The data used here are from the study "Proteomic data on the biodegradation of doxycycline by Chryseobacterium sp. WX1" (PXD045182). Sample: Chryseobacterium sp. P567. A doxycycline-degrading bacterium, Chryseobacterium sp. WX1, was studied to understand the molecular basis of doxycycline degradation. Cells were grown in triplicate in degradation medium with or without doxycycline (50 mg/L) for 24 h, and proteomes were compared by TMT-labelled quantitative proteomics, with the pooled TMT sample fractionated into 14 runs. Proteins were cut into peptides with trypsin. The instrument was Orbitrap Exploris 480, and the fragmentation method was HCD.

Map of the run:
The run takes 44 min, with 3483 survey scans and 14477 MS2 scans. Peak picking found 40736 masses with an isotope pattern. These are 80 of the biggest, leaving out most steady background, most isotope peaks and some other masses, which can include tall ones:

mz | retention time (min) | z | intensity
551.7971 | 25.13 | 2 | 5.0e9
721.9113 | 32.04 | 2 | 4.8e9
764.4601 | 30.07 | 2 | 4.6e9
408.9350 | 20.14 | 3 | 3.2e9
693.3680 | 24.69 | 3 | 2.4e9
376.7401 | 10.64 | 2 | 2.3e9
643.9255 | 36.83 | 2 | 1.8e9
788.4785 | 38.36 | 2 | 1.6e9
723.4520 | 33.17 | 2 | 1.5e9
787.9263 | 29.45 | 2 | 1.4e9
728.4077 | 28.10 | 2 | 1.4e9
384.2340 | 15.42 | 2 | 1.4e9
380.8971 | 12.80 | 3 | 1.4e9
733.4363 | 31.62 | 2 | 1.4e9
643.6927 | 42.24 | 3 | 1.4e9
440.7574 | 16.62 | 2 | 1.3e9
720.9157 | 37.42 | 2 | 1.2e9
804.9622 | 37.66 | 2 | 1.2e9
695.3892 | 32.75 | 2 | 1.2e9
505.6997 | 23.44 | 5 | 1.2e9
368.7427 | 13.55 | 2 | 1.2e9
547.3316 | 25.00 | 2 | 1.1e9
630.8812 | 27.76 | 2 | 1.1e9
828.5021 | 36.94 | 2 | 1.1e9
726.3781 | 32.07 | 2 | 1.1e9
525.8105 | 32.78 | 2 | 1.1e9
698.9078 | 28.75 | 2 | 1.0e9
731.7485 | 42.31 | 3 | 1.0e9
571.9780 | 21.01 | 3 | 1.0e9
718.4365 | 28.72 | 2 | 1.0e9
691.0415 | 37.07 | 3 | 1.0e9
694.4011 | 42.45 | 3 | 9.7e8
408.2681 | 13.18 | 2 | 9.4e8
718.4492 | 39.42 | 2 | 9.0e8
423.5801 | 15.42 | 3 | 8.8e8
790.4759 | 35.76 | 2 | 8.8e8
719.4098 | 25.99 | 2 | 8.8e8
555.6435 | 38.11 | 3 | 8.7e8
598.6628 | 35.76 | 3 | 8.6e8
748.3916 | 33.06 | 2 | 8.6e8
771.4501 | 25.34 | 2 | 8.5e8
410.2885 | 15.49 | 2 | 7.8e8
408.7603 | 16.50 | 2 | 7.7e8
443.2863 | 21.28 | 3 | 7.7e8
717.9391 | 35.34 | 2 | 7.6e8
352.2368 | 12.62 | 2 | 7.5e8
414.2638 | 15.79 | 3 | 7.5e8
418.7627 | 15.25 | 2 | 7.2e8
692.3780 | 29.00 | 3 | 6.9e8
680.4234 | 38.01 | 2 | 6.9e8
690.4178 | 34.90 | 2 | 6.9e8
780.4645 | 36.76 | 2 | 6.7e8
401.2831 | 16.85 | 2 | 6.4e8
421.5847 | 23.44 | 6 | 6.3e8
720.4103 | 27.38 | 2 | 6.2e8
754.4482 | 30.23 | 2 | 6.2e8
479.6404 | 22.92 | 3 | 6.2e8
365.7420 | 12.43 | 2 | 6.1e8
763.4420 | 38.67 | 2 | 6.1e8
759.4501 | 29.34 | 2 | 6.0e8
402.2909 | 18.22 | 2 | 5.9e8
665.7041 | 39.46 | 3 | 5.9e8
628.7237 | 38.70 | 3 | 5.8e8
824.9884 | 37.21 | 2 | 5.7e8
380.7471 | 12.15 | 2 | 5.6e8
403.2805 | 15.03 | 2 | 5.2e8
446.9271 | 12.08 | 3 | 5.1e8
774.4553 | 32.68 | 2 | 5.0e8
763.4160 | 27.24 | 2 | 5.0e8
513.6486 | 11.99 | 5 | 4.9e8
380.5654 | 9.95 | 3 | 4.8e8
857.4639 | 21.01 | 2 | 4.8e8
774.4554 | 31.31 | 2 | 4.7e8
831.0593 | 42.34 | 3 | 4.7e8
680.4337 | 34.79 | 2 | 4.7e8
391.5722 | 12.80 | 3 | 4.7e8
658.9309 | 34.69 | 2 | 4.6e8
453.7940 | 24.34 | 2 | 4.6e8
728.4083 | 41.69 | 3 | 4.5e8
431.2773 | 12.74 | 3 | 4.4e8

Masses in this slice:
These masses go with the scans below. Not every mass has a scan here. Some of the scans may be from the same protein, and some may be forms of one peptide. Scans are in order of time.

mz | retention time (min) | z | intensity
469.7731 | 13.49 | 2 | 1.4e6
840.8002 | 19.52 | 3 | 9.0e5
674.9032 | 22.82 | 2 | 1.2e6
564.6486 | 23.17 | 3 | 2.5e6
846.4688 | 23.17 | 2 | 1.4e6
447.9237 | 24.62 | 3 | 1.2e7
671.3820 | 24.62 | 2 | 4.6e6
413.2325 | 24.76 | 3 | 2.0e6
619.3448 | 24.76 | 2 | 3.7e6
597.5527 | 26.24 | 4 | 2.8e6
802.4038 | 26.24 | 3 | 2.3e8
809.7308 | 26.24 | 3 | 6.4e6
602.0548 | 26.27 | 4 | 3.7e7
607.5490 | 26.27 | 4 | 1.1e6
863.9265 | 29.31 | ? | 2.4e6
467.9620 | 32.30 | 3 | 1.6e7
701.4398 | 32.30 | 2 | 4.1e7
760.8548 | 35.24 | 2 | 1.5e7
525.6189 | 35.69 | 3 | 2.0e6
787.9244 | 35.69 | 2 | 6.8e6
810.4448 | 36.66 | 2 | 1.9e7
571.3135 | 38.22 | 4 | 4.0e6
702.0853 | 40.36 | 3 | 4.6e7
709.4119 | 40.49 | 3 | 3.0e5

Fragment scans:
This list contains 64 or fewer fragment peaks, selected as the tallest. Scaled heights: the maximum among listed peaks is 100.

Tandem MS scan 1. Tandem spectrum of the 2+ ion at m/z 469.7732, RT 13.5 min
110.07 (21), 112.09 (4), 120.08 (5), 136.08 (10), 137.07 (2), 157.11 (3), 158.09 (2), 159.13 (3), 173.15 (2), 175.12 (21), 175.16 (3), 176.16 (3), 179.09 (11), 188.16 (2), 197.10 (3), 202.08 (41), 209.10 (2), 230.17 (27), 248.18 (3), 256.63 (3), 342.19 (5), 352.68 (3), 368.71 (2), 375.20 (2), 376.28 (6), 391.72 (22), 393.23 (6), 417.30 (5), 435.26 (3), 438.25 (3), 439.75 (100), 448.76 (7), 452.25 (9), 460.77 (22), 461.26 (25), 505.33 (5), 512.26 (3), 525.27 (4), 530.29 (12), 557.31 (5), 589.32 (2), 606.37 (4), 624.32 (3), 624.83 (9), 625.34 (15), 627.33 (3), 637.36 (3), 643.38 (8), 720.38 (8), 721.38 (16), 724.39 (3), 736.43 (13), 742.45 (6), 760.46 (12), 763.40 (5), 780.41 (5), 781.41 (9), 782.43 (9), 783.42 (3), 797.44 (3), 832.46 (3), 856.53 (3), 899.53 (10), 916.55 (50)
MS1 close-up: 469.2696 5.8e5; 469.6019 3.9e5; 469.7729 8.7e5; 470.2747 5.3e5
Top candidate: no reliable match

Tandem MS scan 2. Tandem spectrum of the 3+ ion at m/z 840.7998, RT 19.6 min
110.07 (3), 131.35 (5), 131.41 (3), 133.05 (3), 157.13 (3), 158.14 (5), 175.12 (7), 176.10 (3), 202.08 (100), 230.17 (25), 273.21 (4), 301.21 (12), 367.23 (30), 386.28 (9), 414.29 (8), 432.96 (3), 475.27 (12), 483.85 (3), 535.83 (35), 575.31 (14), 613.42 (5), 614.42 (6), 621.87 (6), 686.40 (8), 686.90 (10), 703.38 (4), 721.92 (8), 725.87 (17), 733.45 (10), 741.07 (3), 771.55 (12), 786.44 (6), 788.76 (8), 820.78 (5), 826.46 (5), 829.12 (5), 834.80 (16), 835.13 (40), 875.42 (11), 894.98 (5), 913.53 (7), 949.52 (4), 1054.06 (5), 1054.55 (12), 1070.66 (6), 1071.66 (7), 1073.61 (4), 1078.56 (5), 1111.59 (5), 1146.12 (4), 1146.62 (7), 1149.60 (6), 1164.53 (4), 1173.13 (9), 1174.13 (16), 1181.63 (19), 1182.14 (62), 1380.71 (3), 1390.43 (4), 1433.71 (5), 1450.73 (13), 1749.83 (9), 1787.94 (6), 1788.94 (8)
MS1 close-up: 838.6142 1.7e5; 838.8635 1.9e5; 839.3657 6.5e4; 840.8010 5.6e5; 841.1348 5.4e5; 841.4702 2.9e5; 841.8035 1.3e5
Top candidate: [+229.1629]-AIK[+229.1629]PSDATEAETDK[+229.1629]NSR
Assignment confidence: near certain, 99%
Source protein: Periplasmic chaperone PpiD (EU348_13335, A0A411DP82, Chryseobacterium indologenes)
Peaks accounted for: 175.12 y1 | 733.45 y4 | 367.23 y4^2 | 949.52 y6 | 475.27 y6^2 | 1078.56 y7 | 1149.60 y8 | 575.31 y8^2 | 1450.73 y11 | 725.87 y11^2 | 1749.83 y14 | 875.42 y14^2 | 1054.06 y15^2 | 301.21 b1 | 414.29 b2 | 771.55 b3 | 386.28 b3^2 | 1070.66 b6 | 535.83 b6^2 | 621.87 b8^2 | 686.40 b9^2 | 721.92 b10^2 | 786.44 b11^2 | 1787.94 b13 | 1433.71 y11-17 | 273.21 a1 | 834.80 precursor-18^3 | 835.13 precursor-17^3 | 703.38 internal ETDK[+229.1629] | 230.17 cleaved tag | 686.90 b9^2 M+1 | 1054.55 y15^2 M+1 | 1071.66 b6 M+1 | 1788.94 b13 M+1

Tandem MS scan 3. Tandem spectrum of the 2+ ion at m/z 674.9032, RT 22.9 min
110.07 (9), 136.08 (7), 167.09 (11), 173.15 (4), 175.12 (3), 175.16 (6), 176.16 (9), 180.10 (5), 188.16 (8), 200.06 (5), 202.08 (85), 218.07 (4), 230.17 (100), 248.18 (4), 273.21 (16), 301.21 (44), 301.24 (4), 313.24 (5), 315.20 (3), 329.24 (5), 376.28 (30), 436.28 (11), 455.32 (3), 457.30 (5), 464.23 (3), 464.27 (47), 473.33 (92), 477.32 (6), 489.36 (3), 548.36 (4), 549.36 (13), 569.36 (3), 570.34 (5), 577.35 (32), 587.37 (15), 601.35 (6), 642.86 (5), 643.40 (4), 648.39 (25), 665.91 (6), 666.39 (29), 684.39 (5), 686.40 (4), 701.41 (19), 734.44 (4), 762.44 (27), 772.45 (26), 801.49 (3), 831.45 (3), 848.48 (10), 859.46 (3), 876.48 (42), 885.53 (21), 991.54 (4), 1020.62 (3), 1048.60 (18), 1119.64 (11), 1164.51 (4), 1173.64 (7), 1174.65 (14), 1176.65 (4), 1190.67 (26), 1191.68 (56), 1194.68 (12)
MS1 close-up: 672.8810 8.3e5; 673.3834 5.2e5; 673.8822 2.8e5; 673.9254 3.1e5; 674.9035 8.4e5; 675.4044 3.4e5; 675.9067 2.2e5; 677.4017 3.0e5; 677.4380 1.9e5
Top candidate: [+229.1629]-AYLANNPK[+229.1629]
Assignment confidence: near certain, 99%
Source protein: Periplasmic chaperone PpiD (EU348_13335, A0A411DP82, Chryseobacterium indologenes)
Peaks accounted for: 376.28 y1 | 473.33 y2 | 587.37 y3 | 701.41 y4 | 772.45 y5 | 885.53 y6 | 1048.60 y7 | 301.21 b1 | 464.27 b2 | 577.35 b3 | 648.39 b4 | 762.44 b5 | 876.48 b6 | 455.32 y2-18 | 569.36 y3-18 | 570.34 y3-17 | 684.39 y4-17 | 859.46 b6-17 | 273.21 a1 | 436.28 a2 | 549.36 a3 | 734.44 a5 | 848.48 a6 | 666.39 precursor-17^2 | 136.08 immonium Y | 230.17 cleaved tag

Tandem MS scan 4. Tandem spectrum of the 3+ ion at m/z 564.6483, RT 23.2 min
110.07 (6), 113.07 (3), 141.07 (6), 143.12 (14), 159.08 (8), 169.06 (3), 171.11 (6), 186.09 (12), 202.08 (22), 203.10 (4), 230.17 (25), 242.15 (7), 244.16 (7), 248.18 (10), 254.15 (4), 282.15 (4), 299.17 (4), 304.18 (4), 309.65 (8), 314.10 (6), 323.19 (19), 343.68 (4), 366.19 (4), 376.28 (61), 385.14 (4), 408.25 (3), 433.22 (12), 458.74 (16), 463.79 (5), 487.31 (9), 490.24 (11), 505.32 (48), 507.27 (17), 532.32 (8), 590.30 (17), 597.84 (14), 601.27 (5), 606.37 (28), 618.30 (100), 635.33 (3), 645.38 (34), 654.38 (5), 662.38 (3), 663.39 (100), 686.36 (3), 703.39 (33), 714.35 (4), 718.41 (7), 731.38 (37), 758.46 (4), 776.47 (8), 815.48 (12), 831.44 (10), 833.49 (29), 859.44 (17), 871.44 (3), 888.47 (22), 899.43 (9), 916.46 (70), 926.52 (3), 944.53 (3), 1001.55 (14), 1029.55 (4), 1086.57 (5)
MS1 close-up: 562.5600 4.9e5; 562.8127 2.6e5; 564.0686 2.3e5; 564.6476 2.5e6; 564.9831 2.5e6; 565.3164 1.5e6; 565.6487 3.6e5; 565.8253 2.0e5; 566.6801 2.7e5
Top candidate: RFEGQLQGLGTEK[+229.1629]
Assignment confidence: near certain, 99%
Source protein: Periplasmic chaperone PpiD (EU348_13335, A0A411DP82, Chryseobacterium indologenes)
Peaks accounted for: 376.28 y1 | 505.32 y2 | 606.37 y3 | 663.39 y4 | 776.47 y5 | 833.49 y6 | 304.18 b2 | 433.22 b3 | 490.24 b4 | 618.30 b5 | 309.65 b5^2 | 731.38 b6 | 366.19 b6^2 | 859.44 b7 | 916.46 b8 | 458.74 b8^2 | 1029.55 b9 | 1086.57 b10 | 487.31 y2-18 | 244.16 y2-18^2 | 645.38 y4-18 | 323.19 y4-18^2 | 758.46 y5-18 | 815.48 y6-18 | 408.25 y6-18^2 | 944.53 y7-17 | 601.27 b5-17 | 714.35 b6-17 | 899.43 b8-17 | 590.30 a5 | 703.39 a6 | 831.44 a7 | 888.47 a8 | 1001.55 a9 | 141.07 internal GT-18 | 143.12 internal GL-28 | 159.08 internal GT | 171.11 internal GL | 186.09 internal GQ | 242.15 internal QL | 299.17 internal GQL | 230.17 cleaved tag

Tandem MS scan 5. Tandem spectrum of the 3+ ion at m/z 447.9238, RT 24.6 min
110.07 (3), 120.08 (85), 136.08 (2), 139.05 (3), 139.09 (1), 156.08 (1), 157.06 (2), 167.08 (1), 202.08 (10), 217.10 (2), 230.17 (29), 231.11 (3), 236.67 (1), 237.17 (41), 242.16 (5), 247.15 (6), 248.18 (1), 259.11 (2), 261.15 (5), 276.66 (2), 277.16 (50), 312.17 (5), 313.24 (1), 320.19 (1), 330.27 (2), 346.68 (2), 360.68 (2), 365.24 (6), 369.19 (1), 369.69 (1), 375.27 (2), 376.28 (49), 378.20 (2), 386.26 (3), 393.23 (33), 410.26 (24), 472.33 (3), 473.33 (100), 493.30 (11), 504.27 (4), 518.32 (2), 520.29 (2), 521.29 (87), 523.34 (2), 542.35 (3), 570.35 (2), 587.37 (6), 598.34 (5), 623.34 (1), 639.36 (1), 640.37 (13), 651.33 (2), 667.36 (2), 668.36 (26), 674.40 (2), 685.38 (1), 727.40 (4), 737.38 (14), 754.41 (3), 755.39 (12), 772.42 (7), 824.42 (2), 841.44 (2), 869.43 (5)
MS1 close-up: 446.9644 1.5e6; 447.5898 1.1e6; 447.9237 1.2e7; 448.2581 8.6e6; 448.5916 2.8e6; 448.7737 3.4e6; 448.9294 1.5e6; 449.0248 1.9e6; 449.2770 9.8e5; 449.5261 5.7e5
Top candidate: [+229.1629]-YQFSNPK[+229.1629]
Assignment confidence: near certain, 99%
Source protein: Periplasmic chaperone PpiD (EU348_13335, A0A411DP82, Chryseobacterium indologenes)
Peaks accounted for: 376.28 y1 | 473.33 y2 | 237.17 y2^2 | 587.37 y3 | 674.40 y4 | 393.23 b1 | 521.29 b2 | 668.36 b3 | 755.39 b4 | 869.43 b5 | 570.35 y3-17 | 504.27 b2-17 | 651.33 b3-17 | 737.38 b4-18 | 365.24 a1 | 493.30 a2 | 640.37 a3 | 727.40 a4 | 841.44 a5 | 120.08 immonium F | 136.08 immonium Y | 230.17 cleaved tag

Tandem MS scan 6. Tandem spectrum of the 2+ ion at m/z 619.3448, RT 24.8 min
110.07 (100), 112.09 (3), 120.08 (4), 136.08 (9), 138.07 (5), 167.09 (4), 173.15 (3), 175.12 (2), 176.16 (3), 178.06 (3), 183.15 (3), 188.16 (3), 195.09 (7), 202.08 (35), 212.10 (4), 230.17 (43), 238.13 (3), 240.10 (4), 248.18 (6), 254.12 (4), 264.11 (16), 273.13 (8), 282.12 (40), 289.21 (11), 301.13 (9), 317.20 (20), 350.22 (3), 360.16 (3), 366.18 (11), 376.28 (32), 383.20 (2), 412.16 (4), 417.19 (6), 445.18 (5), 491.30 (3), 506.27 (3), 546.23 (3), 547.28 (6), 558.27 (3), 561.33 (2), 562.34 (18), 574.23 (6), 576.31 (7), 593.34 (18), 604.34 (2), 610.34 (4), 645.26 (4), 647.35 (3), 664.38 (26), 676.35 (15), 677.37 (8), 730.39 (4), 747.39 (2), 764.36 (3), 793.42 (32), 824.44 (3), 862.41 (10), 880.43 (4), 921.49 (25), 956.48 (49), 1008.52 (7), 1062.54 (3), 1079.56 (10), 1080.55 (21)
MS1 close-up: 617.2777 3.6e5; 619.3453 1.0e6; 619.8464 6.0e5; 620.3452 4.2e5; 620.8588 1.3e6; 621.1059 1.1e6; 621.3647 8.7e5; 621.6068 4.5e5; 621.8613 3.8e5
Top candidate: [+229.1629]-SPFDADK[+229.1629]
Assignment confidence: near certain, 99%
Source protein: UDP-N-acetylmuramyl pentapeptide phosphotransferase (AOB46_09070, A0A0N0IWF3, Chryseobacterium indologenes)
Peaks accounted for: 376.28 y1 | 491.30 y2 | 562.34 y3 | 677.37 y4 | 824.44 y5 | 921.49 y6 | 317.20 b1 | 561.33 b3 | 676.35 b4 | 747.39 b5 | 862.41 b6 | 289.21 a1 | 610.34 precursor-18^2 | 360.16 internal PFD | 120.08 immonium F | 230.17 cleaved tag

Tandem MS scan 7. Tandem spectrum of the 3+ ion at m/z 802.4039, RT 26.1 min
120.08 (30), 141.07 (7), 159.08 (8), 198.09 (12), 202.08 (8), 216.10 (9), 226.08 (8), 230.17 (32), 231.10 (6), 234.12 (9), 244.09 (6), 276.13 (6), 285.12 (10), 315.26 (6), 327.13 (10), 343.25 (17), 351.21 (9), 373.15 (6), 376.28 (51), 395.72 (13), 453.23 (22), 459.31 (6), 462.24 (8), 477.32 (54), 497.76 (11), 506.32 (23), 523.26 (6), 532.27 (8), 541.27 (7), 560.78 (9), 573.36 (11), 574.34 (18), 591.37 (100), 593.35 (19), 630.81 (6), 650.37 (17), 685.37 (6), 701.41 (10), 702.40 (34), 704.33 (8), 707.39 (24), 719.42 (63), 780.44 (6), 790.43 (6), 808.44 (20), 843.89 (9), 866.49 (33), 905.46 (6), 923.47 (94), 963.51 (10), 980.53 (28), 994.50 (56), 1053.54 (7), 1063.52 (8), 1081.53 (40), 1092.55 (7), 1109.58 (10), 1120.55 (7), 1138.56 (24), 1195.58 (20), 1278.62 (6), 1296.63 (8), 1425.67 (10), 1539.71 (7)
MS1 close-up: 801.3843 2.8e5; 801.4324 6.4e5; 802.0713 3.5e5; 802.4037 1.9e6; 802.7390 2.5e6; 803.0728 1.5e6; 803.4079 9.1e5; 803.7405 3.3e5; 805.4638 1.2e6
Top candidate: [+229.1629]-LYSGGTDASGGTENFQNTK[+229.1629]
Assignment confidence: near certain, 99%
Source protein: Periplasmic chaperone PpiD (EU348_13335, A0A411DP82, Chryseobacterium indologenes)
Peaks accounted for: 376.28 y1 | 477.32 y2 | 591.37 y3 | 719.42 y4 | 866.49 y5 | 980.53 y6 | 1109.58 y7 | 343.25 b1 | 506.32 b2 | 593.35 b3 | 650.37 b4 | 707.39 b5 | 808.44 b6 | 923.47 b7 | 994.50 b8 | 1081.53 b9 | 1138.56 b10 | 1195.58 b11 | 1296.63 b12 | 1425.67 b13 | 1539.71 b14 | 459.31 y2-18 | 573.36 y3-18 | 574.34 y3-17 | 701.41 y4-18 | 702.40 y4-17 | 351.21 y4-18^2 | 963.51 y6-17 | 1092.55 y7-17 | 790.43 b6-18 | 905.46 b7-18 | 1063.52 b9-18 | 1120.55 b10-18 | 1278.62 b12-18 | 315.26 a1 | 780.44 a6 | 1053.54 a9 | 141.07 internal GT-18 | 159.08 internal GT | 198.09 internal NT-18 | 216.10 internal NT | 226.08 internal EN-18 | 231.10 internal TE | 244.09 internal EN | 276.13 internal FQ | 120.08 immonium F | 230.17 cleaved tag

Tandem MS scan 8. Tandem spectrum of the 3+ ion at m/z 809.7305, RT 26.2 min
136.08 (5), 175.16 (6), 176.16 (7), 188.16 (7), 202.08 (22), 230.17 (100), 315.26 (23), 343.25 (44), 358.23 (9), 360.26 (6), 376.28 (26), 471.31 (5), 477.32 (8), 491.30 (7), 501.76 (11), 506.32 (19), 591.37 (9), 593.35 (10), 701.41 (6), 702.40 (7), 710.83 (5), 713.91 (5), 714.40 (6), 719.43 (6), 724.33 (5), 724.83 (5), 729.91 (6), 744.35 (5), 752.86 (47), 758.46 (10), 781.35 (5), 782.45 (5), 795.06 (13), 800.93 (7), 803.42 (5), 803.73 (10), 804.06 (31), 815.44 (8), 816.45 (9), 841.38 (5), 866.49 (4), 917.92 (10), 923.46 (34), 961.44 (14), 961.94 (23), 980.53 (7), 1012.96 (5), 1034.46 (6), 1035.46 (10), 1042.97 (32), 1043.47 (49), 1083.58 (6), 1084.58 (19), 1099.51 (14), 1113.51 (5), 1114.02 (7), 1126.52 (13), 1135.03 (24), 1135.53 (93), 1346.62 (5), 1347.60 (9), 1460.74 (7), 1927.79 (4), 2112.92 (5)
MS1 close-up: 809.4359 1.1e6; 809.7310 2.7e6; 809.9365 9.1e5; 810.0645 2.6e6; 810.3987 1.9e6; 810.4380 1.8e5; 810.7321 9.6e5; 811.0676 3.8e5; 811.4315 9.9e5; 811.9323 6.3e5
Against scan 7, this peptide measures about 21.98 Da heavier. Recurring here: scan 7's b3, b7, y1, y2, y3, y4, y5 and y6.
Top candidate: [+229.1629]-LYSGGTDASGGTENFQNTK[+229.1629] + a sodium ion in place of a proton (+21.982 Da) (site open)
Assignment confidence: very likely, 90%
Source protein: Periplasmic chaperone PpiD (EU348_13335, A0A411DP82, Chryseobacterium indologenes)
Peaks accounted for: 376.28 y1 | 477.32 y2 | 591.37 y3 | 719.43 y4 | 866.49 y5 | 980.53 y6 | 752.86 y12^2 | 917.92 y16^2 | 961.44 y17^2 | 1042.97 y18^2 | 343.25 b1 | 506.32 b2 | 593.35 b3 | 923.46 b7 | 702.40 y4-17 | 744.35 y12-17^2 | 1034.46 y18-17^2 | 315.26 a1 | 803.73 precursor-18^3 | 804.06 precursor-17^3 | 136.08 immonium Y | 230.17 cleaved tag | 961.94 y17^2 M+1 | 1043.47 y18^2 M+1

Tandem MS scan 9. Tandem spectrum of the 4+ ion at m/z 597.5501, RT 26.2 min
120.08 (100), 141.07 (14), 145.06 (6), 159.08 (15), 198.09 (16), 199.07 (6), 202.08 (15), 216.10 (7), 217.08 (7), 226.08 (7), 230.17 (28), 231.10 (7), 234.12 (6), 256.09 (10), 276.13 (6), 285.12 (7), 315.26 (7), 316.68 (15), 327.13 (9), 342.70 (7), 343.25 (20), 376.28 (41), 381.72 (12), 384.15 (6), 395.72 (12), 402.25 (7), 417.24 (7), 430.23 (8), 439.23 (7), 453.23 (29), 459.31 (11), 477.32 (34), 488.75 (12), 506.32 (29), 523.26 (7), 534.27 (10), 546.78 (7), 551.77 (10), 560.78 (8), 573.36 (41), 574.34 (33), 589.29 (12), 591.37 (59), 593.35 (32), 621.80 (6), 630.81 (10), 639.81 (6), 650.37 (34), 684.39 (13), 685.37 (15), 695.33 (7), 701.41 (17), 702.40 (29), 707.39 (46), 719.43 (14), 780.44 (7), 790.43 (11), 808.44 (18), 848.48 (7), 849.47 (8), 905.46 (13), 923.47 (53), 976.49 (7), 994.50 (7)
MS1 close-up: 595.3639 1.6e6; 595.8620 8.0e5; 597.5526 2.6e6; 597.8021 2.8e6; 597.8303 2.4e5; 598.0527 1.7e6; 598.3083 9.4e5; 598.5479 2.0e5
Top candidate: unknown

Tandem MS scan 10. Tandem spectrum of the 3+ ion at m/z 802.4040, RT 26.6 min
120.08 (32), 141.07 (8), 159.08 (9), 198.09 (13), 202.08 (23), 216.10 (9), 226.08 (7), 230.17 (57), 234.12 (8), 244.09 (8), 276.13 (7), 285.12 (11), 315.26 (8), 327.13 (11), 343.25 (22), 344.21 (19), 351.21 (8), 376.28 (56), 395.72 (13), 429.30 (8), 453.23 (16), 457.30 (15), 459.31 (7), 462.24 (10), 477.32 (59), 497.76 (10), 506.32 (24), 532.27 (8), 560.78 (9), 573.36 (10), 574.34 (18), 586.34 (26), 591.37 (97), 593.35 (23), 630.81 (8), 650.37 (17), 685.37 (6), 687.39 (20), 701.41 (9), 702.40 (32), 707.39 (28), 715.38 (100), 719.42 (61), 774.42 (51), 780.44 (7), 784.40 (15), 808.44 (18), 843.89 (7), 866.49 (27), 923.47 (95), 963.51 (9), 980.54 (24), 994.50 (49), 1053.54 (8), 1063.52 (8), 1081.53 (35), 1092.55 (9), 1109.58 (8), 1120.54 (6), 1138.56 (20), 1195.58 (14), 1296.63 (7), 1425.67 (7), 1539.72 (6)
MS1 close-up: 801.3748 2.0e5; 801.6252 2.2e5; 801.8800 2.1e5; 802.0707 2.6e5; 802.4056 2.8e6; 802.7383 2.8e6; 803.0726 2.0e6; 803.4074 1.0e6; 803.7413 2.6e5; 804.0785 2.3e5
The same precursor as scan 7. The peaks in common include scan 7's b14, y1, y2, y3, y4, y5, y6 and y7.
Top candidate: [+229.1629]-LYSGGTDASGGTENFQNTK[+229.1629]
Assignment confidence: near certain, 99%
Source protein: Periplasmic chaperone PpiD (EU348_13335, A0A411DP82, Chryseobacterium indologenes)
Peaks accounted for: 376.28 y1 | 477.32 y2 | 591.37 y3 | 719.42 y4 | 866.49 y5 | 980.54 y6 | 1109.58 y7 | 343.25 b1 | 506.32 b2 | 593.35 b3 | 650.37 b4 | 707.39 b5 | 808.44 b6 | 923.47 b7 | 994.50 b8 | 1081.53 b9 | 1138.56 b10 | 1195.58 b11 | 1296.63 b12 | 1425.67 b13 | 1539.72 b14 | 459.31 y2-18 | 573.36 y3-18 | 574.34 y3-17 | 701.41 y4-18 | 702.40 y4-17 | 351.21 y4-18^2 | 963.51 y6-17 | 1092.55 y7-17 | 1063.52 b9-18 | 1120.54 b10-18 | 315.26 a1 | 780.44 a6 | 1053.54 a9 | 141.07 internal GT-18 | 159.08 internal GT | 198.09 internal NT-18 | 216.10 internal NT | 226.08 internal EN-18 | 244.09 internal EN | 276.13 internal FQ | 120.08 immonium F | 230.17 cleaved tag

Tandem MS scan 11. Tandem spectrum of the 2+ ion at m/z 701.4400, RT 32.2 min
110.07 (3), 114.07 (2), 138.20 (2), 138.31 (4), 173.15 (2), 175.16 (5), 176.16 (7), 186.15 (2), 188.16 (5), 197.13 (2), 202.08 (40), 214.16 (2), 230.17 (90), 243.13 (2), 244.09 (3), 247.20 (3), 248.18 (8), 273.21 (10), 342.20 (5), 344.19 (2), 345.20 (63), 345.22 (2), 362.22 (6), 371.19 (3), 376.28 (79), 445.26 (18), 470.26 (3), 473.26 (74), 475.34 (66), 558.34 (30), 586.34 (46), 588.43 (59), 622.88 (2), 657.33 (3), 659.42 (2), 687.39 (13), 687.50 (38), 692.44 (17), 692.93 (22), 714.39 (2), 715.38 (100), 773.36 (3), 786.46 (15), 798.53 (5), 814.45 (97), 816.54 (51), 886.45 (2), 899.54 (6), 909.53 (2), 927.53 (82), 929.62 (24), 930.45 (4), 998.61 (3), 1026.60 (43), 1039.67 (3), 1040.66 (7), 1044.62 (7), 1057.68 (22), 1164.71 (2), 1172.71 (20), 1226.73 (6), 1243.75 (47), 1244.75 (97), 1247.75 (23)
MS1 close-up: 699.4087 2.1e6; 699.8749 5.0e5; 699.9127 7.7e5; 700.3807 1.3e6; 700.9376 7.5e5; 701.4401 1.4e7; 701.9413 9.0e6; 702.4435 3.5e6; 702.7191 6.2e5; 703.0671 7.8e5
Top candidate: [+229.1629]-DQIEVIVK[+229.1629]
Assignment confidence: near certain, 99%
Source protein: Periplasmic chaperone PpiD (EU348_13335, A0A411DP82, Chryseobacterium indologenes)
Peaks accounted for: 376.28 y1 | 475.34 y2 | 588.43 y3 | 687.50 y4 | 816.54 y5 | 929.62 y6 | 1057.68 y7 | 345.20 b1 | 473.26 b2 | 586.34 b3 | 715.38 b4 | 814.45 b5 | 927.53 b6 | 1026.60 b7 | 798.53 y5-18 | 1039.67 y7-18 | 1040.66 y7-17 | 909.53 b6-18 | 445.26 a2 | 558.34 a3 | 687.39 a4 | 786.46 a5 | 899.54 a6 | 998.61 a7 | 692.44 precursor-18^2 | 692.93 precursor-17^2 | 243.13 internal IE | 342.20 internal IEV | 371.19 internal QIE | 470.26 internal QIEV | 230.17 cleaved tag

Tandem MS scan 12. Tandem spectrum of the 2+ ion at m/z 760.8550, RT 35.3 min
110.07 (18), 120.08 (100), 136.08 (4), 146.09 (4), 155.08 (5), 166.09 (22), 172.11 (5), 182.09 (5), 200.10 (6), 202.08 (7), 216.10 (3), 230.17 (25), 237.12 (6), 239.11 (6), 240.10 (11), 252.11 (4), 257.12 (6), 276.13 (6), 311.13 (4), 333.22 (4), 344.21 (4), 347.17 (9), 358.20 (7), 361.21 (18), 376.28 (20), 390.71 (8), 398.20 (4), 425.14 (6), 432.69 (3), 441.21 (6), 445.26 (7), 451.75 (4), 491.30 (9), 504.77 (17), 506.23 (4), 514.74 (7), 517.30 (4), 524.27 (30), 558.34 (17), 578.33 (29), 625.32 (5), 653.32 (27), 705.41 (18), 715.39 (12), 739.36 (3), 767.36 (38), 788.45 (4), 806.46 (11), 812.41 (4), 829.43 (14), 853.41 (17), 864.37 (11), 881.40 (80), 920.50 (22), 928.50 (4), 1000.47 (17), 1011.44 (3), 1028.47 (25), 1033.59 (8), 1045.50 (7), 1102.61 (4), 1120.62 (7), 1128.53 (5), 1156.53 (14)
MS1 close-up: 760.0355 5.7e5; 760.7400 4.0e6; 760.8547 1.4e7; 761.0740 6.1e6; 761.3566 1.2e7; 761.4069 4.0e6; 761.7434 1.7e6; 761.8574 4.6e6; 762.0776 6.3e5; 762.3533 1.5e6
Top candidate: [+229.1629]-MYENNFQQAF
Assignment confidence: near certain, 99%
Source protein: DUF4835 family protein (EU348_13575, A0A411DPA6, Chryseobacterium indologenes)
Peaks accounted for: 166.09 y1 | 237.12 y2 | 361.21 b1 | 524.27 b2 | 653.32 b3 | 767.36 b4 | 881.40 b5 | 1028.47 b6 | 1156.53 b7 | 347.17 y3-18 | 864.37 b5-17 | 1011.44 b6-17 | 333.22 a1 | 625.32 a3 | 853.41 a5 | 1000.47 a6 | 1128.53 a7 | 172.11 internal QA-28 | 200.10 internal QA | 257.12 internal QQ | 276.13 internal FQ | 120.08 immonium F | 136.08 immonium Y | 230.17 cleaved tag

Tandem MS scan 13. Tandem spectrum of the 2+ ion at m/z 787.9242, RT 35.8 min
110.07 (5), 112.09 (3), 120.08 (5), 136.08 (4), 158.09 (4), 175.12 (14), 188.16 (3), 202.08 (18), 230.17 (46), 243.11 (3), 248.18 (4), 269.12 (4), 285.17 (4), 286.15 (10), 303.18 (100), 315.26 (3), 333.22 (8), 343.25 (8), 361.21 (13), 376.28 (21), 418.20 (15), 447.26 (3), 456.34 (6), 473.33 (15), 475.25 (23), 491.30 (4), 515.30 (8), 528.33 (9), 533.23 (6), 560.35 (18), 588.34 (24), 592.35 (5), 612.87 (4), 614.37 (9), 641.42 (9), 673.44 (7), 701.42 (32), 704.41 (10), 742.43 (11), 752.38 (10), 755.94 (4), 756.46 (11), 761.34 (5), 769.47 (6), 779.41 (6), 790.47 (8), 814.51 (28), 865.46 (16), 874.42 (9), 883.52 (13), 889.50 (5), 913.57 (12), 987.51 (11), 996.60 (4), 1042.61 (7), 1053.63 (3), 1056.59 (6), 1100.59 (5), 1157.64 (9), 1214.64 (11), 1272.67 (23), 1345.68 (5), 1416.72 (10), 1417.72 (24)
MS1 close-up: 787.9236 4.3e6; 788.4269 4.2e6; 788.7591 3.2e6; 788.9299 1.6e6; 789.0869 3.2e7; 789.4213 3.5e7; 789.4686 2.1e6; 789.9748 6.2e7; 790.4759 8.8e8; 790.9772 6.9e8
Top candidate: [+229.1629]-MNILLVEDDQR
Assignment confidence: near certain, 99%
Source protein: DNA-binding response regulator (EG352_17065, A0AAD0YVZ9, Chryseobacterium indologenes)
Peaks accounted for: 175.12 y1 | 303.18 y2 | 418.20 y3 | 533.23 y4 | 761.34 y6 | 874.42 y7 | 987.51 y8 | 1100.59 y9 | 1214.64 y10 | 361.21 b1 | 475.25 b2 | 588.34 b3 | 701.42 b4 | 814.51 b5 | 913.57 b6 | 1042.61 b7 | 1157.64 b8 | 1272.67 b9 | 158.09 y1-17 | 285.17 y2-18 | 286.15 y2-17 | 333.22 a1 | 447.26 a2 | 560.35 a3 | 779.41 precursor-17^2 | 112.09 immonium R-17 | 230.17 cleaved tag

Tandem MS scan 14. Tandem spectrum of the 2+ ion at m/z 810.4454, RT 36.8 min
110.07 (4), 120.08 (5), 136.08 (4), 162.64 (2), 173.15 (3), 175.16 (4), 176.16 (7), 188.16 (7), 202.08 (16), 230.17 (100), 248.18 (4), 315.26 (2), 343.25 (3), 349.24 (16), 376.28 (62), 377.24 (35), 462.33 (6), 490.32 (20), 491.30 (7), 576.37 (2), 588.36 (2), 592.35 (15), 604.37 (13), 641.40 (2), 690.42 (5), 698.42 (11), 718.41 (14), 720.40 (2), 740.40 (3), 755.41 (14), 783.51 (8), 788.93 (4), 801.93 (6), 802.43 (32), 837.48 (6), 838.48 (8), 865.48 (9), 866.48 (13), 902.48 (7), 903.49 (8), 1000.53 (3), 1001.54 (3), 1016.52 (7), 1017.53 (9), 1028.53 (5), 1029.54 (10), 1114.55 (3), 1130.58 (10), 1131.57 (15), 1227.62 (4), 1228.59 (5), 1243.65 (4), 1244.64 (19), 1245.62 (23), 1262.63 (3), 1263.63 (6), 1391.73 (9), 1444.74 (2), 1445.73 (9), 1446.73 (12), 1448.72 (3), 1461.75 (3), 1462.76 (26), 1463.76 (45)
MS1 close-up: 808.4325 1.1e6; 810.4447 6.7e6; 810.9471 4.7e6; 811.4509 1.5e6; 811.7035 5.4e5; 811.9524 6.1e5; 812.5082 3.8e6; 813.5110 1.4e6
Top candidate: [+229.1629]-FLNNFYTDK[+229.1629]
Assignment confidence: near certain, 99%
Source protein: Carboxypeptidase regulatory-like domain-containing protein (EG352_14745, A0AAD0YV58, Chryseobacterium indologenes)
Peaks accounted for: 376.28 y1 | 491.30 y2 | 592.35 y3 | 755.41 y4 | 902.48 y5 | 1016.52 y6 | 1130.58 y7 | 1243.65 y8 | 377.24 b1 | 490.32 b2 | 604.37 b3 | 718.41 b4 | 865.48 b5 | 1028.53 b6 | 349.24 a1 | 462.33 a2 | 576.37 a3 | 690.42 a4 | 837.48 a5 | 801.93 precursor-17^2 | 120.08 immonium F | 136.08 immonium Y | 230.17 cleaved tag

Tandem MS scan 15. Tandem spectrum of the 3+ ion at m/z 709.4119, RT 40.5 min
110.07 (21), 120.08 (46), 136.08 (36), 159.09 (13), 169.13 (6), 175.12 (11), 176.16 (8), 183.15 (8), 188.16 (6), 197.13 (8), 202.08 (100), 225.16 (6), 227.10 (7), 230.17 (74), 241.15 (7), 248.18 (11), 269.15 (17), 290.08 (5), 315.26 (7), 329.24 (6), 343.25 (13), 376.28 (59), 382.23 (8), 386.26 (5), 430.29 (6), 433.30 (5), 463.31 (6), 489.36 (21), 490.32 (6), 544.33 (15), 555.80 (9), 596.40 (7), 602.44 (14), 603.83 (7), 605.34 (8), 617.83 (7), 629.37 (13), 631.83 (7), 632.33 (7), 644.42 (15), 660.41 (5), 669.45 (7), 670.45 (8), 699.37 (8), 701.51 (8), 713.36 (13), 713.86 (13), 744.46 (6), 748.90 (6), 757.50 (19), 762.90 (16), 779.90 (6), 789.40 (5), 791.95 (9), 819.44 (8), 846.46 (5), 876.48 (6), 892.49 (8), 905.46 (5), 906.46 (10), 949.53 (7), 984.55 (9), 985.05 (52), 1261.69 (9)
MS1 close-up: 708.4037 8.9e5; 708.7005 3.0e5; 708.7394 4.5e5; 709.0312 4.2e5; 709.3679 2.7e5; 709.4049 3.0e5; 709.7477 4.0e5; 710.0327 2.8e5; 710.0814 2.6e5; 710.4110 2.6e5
Top candidate: [+229.1629]-LSNPVEGGTGVYVLIK[+229.1629] with a sodium ion in place of a proton (+21.982 Da) (unlocalised)
Assignment confidence: toss-up, 40%
Source protein: Periplasmic chaperone PpiD (EU348_13335, A0A411DP82, Chryseobacterium indologenes), if the peptide is right
Peaks accounted for: 376.28 y1 | 489.36 y2 | 602.44 y3 | 701.51 y4 | 791.95 y13^2 | 892.49 y15^2 | 343.25 b1 | 430.29 b2 | 544.33 b3 | 315.26 a1 | 136.08 immonium Y | 230.17 cleaved tag

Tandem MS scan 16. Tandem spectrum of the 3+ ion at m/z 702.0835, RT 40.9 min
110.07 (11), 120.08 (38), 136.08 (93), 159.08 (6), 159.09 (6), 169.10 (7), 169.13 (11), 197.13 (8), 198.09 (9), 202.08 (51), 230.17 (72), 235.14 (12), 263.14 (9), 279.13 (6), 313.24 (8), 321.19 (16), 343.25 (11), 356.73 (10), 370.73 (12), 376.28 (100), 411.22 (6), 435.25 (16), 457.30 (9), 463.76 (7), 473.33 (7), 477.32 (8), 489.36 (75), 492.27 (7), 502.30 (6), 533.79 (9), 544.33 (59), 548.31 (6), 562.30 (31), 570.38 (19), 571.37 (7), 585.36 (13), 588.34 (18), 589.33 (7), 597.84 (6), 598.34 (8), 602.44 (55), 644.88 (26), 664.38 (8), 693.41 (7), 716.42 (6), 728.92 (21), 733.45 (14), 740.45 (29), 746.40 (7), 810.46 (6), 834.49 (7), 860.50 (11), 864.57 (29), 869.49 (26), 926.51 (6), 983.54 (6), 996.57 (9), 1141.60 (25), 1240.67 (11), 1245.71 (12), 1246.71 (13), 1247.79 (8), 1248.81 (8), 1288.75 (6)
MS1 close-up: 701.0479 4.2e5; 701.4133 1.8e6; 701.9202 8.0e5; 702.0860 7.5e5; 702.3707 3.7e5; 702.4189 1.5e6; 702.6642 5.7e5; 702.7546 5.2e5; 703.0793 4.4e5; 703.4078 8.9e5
Top candidate: [+229.1629]-LSNPVEGGTGVYVLIK[+229.1629]
Assignment confidence: near certain, 99%
Source protein: Periplasmic chaperone PpiD (EU348_13335, A0A411DP82, Chryseobacterium indologenes)
Peaks accounted for: 376.28 y1 | 489.36 y2 | 602.44 y3 | 864.57 y5 | 343.25 b1 | 544.33 b3 | 740.45 b5 | 869.49 b6 | 926.51 b7 | 983.54 b8 | 1141.60 b10 | 1240.67 b11 | 159.08 internal GT | 169.13 internal PV-28 | 197.13 internal PV | 235.14 internal VY-28 | 263.14 internal VY | 136.08 immonium Y | 230.17 cleaved tag

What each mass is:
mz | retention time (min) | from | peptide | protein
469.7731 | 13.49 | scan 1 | not assigned | -
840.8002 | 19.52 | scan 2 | [+229.1629]-AIK[+229.1629]PSDATEAETDK[+229.1629]NSR | Periplasmic chaperone PpiD (A0A411DP82)
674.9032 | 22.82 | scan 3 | [+229.1629]-AYLANNPK[+229.1629] | Periplasmic chaperone PpiD (A0A411DP82)
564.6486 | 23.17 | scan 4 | RFEGQLQGLGTEK[+229.1629] | Periplasmic chaperone PpiD (A0A411DP82)
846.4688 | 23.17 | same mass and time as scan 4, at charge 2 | RFEGQLQGLGTEK[+229.1629] | Periplasmic chaperone PpiD (A0A411DP82)
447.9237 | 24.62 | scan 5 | [+229.1629]-YQFSNPK[+229.1629] | Periplasmic chaperone PpiD (A0A411DP82)
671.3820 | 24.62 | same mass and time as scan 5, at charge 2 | [+229.1629]-YQFSNPK[+229.1629] | Periplasmic chaperone PpiD (A0A411DP82)
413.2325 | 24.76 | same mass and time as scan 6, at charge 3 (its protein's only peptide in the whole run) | [+229.1629]-SPFDADK[+229.1629] | UDP-N-acetylmuramyl pentapeptide phosphotransferase (A0A0N0IWF3) (rests on one peptide)
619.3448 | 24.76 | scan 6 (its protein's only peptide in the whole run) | [+229.1629]-SPFDADK[+229.1629] | UDP-N-acetylmuramyl pentapeptide phosphotransferase (A0A0N0IWF3) (rests on one peptide)
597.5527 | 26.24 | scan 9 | not assigned | -
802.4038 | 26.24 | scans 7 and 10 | [+229.1629]-LYSGGTDASGGTENFQNTK[+229.1629] | Periplasmic chaperone PpiD (A0A411DP82)
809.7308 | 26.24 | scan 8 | [+229.1629]-LYSGGTDASGGTENFQNTK[+229.1629], carrying a sodium ion in place of a proton (+21.982 Da) at an undetermined site | Periplasmic chaperone PpiD (A0A411DP82)
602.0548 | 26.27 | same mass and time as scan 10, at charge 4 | [+229.1629]-LYSGGTDASGGTENFQNTK[+229.1629] | Periplasmic chaperone PpiD (A0A411DP82)
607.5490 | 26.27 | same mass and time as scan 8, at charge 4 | [+229.1629]-LYSGGTDASGGTENFQNTK[+229.1629], carrying a sodium ion in place of a proton (+21.982 Da) at an undetermined site | Periplasmic chaperone PpiD (A0A411DP82)
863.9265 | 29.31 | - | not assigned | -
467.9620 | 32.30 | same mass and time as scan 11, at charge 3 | [+229.1629]-DQIEVIVK[+229.1629] | Periplasmic chaperone PpiD (A0A411DP82)
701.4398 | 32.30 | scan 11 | [+229.1629]-DQIEVIVK[+229.1629] | Periplasmic chaperone PpiD (A0A411DP82)
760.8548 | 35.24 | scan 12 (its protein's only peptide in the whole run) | [+229.1629]-MYENNFQQAF | DUF4835 family protein (A0A411DPA6) (rests on one peptide)
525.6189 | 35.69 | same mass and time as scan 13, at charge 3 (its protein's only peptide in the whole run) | [+229.1629]-MNILLVEDDQR | DNA-binding response regulator (A0AAD0YVZ9) (rests on one peptide)
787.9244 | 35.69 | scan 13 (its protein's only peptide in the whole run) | [+229.1629]-MNILLVEDDQR | DNA-binding response regulator (A0AAD0YVZ9) (rests on one peptide)
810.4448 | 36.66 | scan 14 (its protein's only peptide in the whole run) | [+229.1629]-FLNNFYTDK[+229.1629] | Carboxypeptidase regulatory-like domain-containing protein (A0AAD0YV58) (rests on one peptide)
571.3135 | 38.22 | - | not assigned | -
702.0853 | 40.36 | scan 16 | [+229.1629]-LSNPVEGGTGVYVLIK[+229.1629] | Periplasmic chaperone PpiD (A0A411DP82)
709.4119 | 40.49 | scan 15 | [+229.1629]-LSNPVEGGTGVYVLIK[+229.1629] with a sodium ion in place of a proton (+21.982 Da) (unlocalised) (only a guess) | Periplasmic chaperone PpiD (A0A411DP82), if the peptide is right

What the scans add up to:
- Scans 2, 3, 4, 5, 7, 8, 10, 11 and 16: 7 peptides of Periplasmic chaperone PpiD (EU348_13335, A0A411DP82, Chryseobacterium indologenes). These scans cover residues 263-281, 422-429, 464-480, 503-509, 513-525, 575-582 and 645-660 of its 717 residues. Scan 15 may belong here too.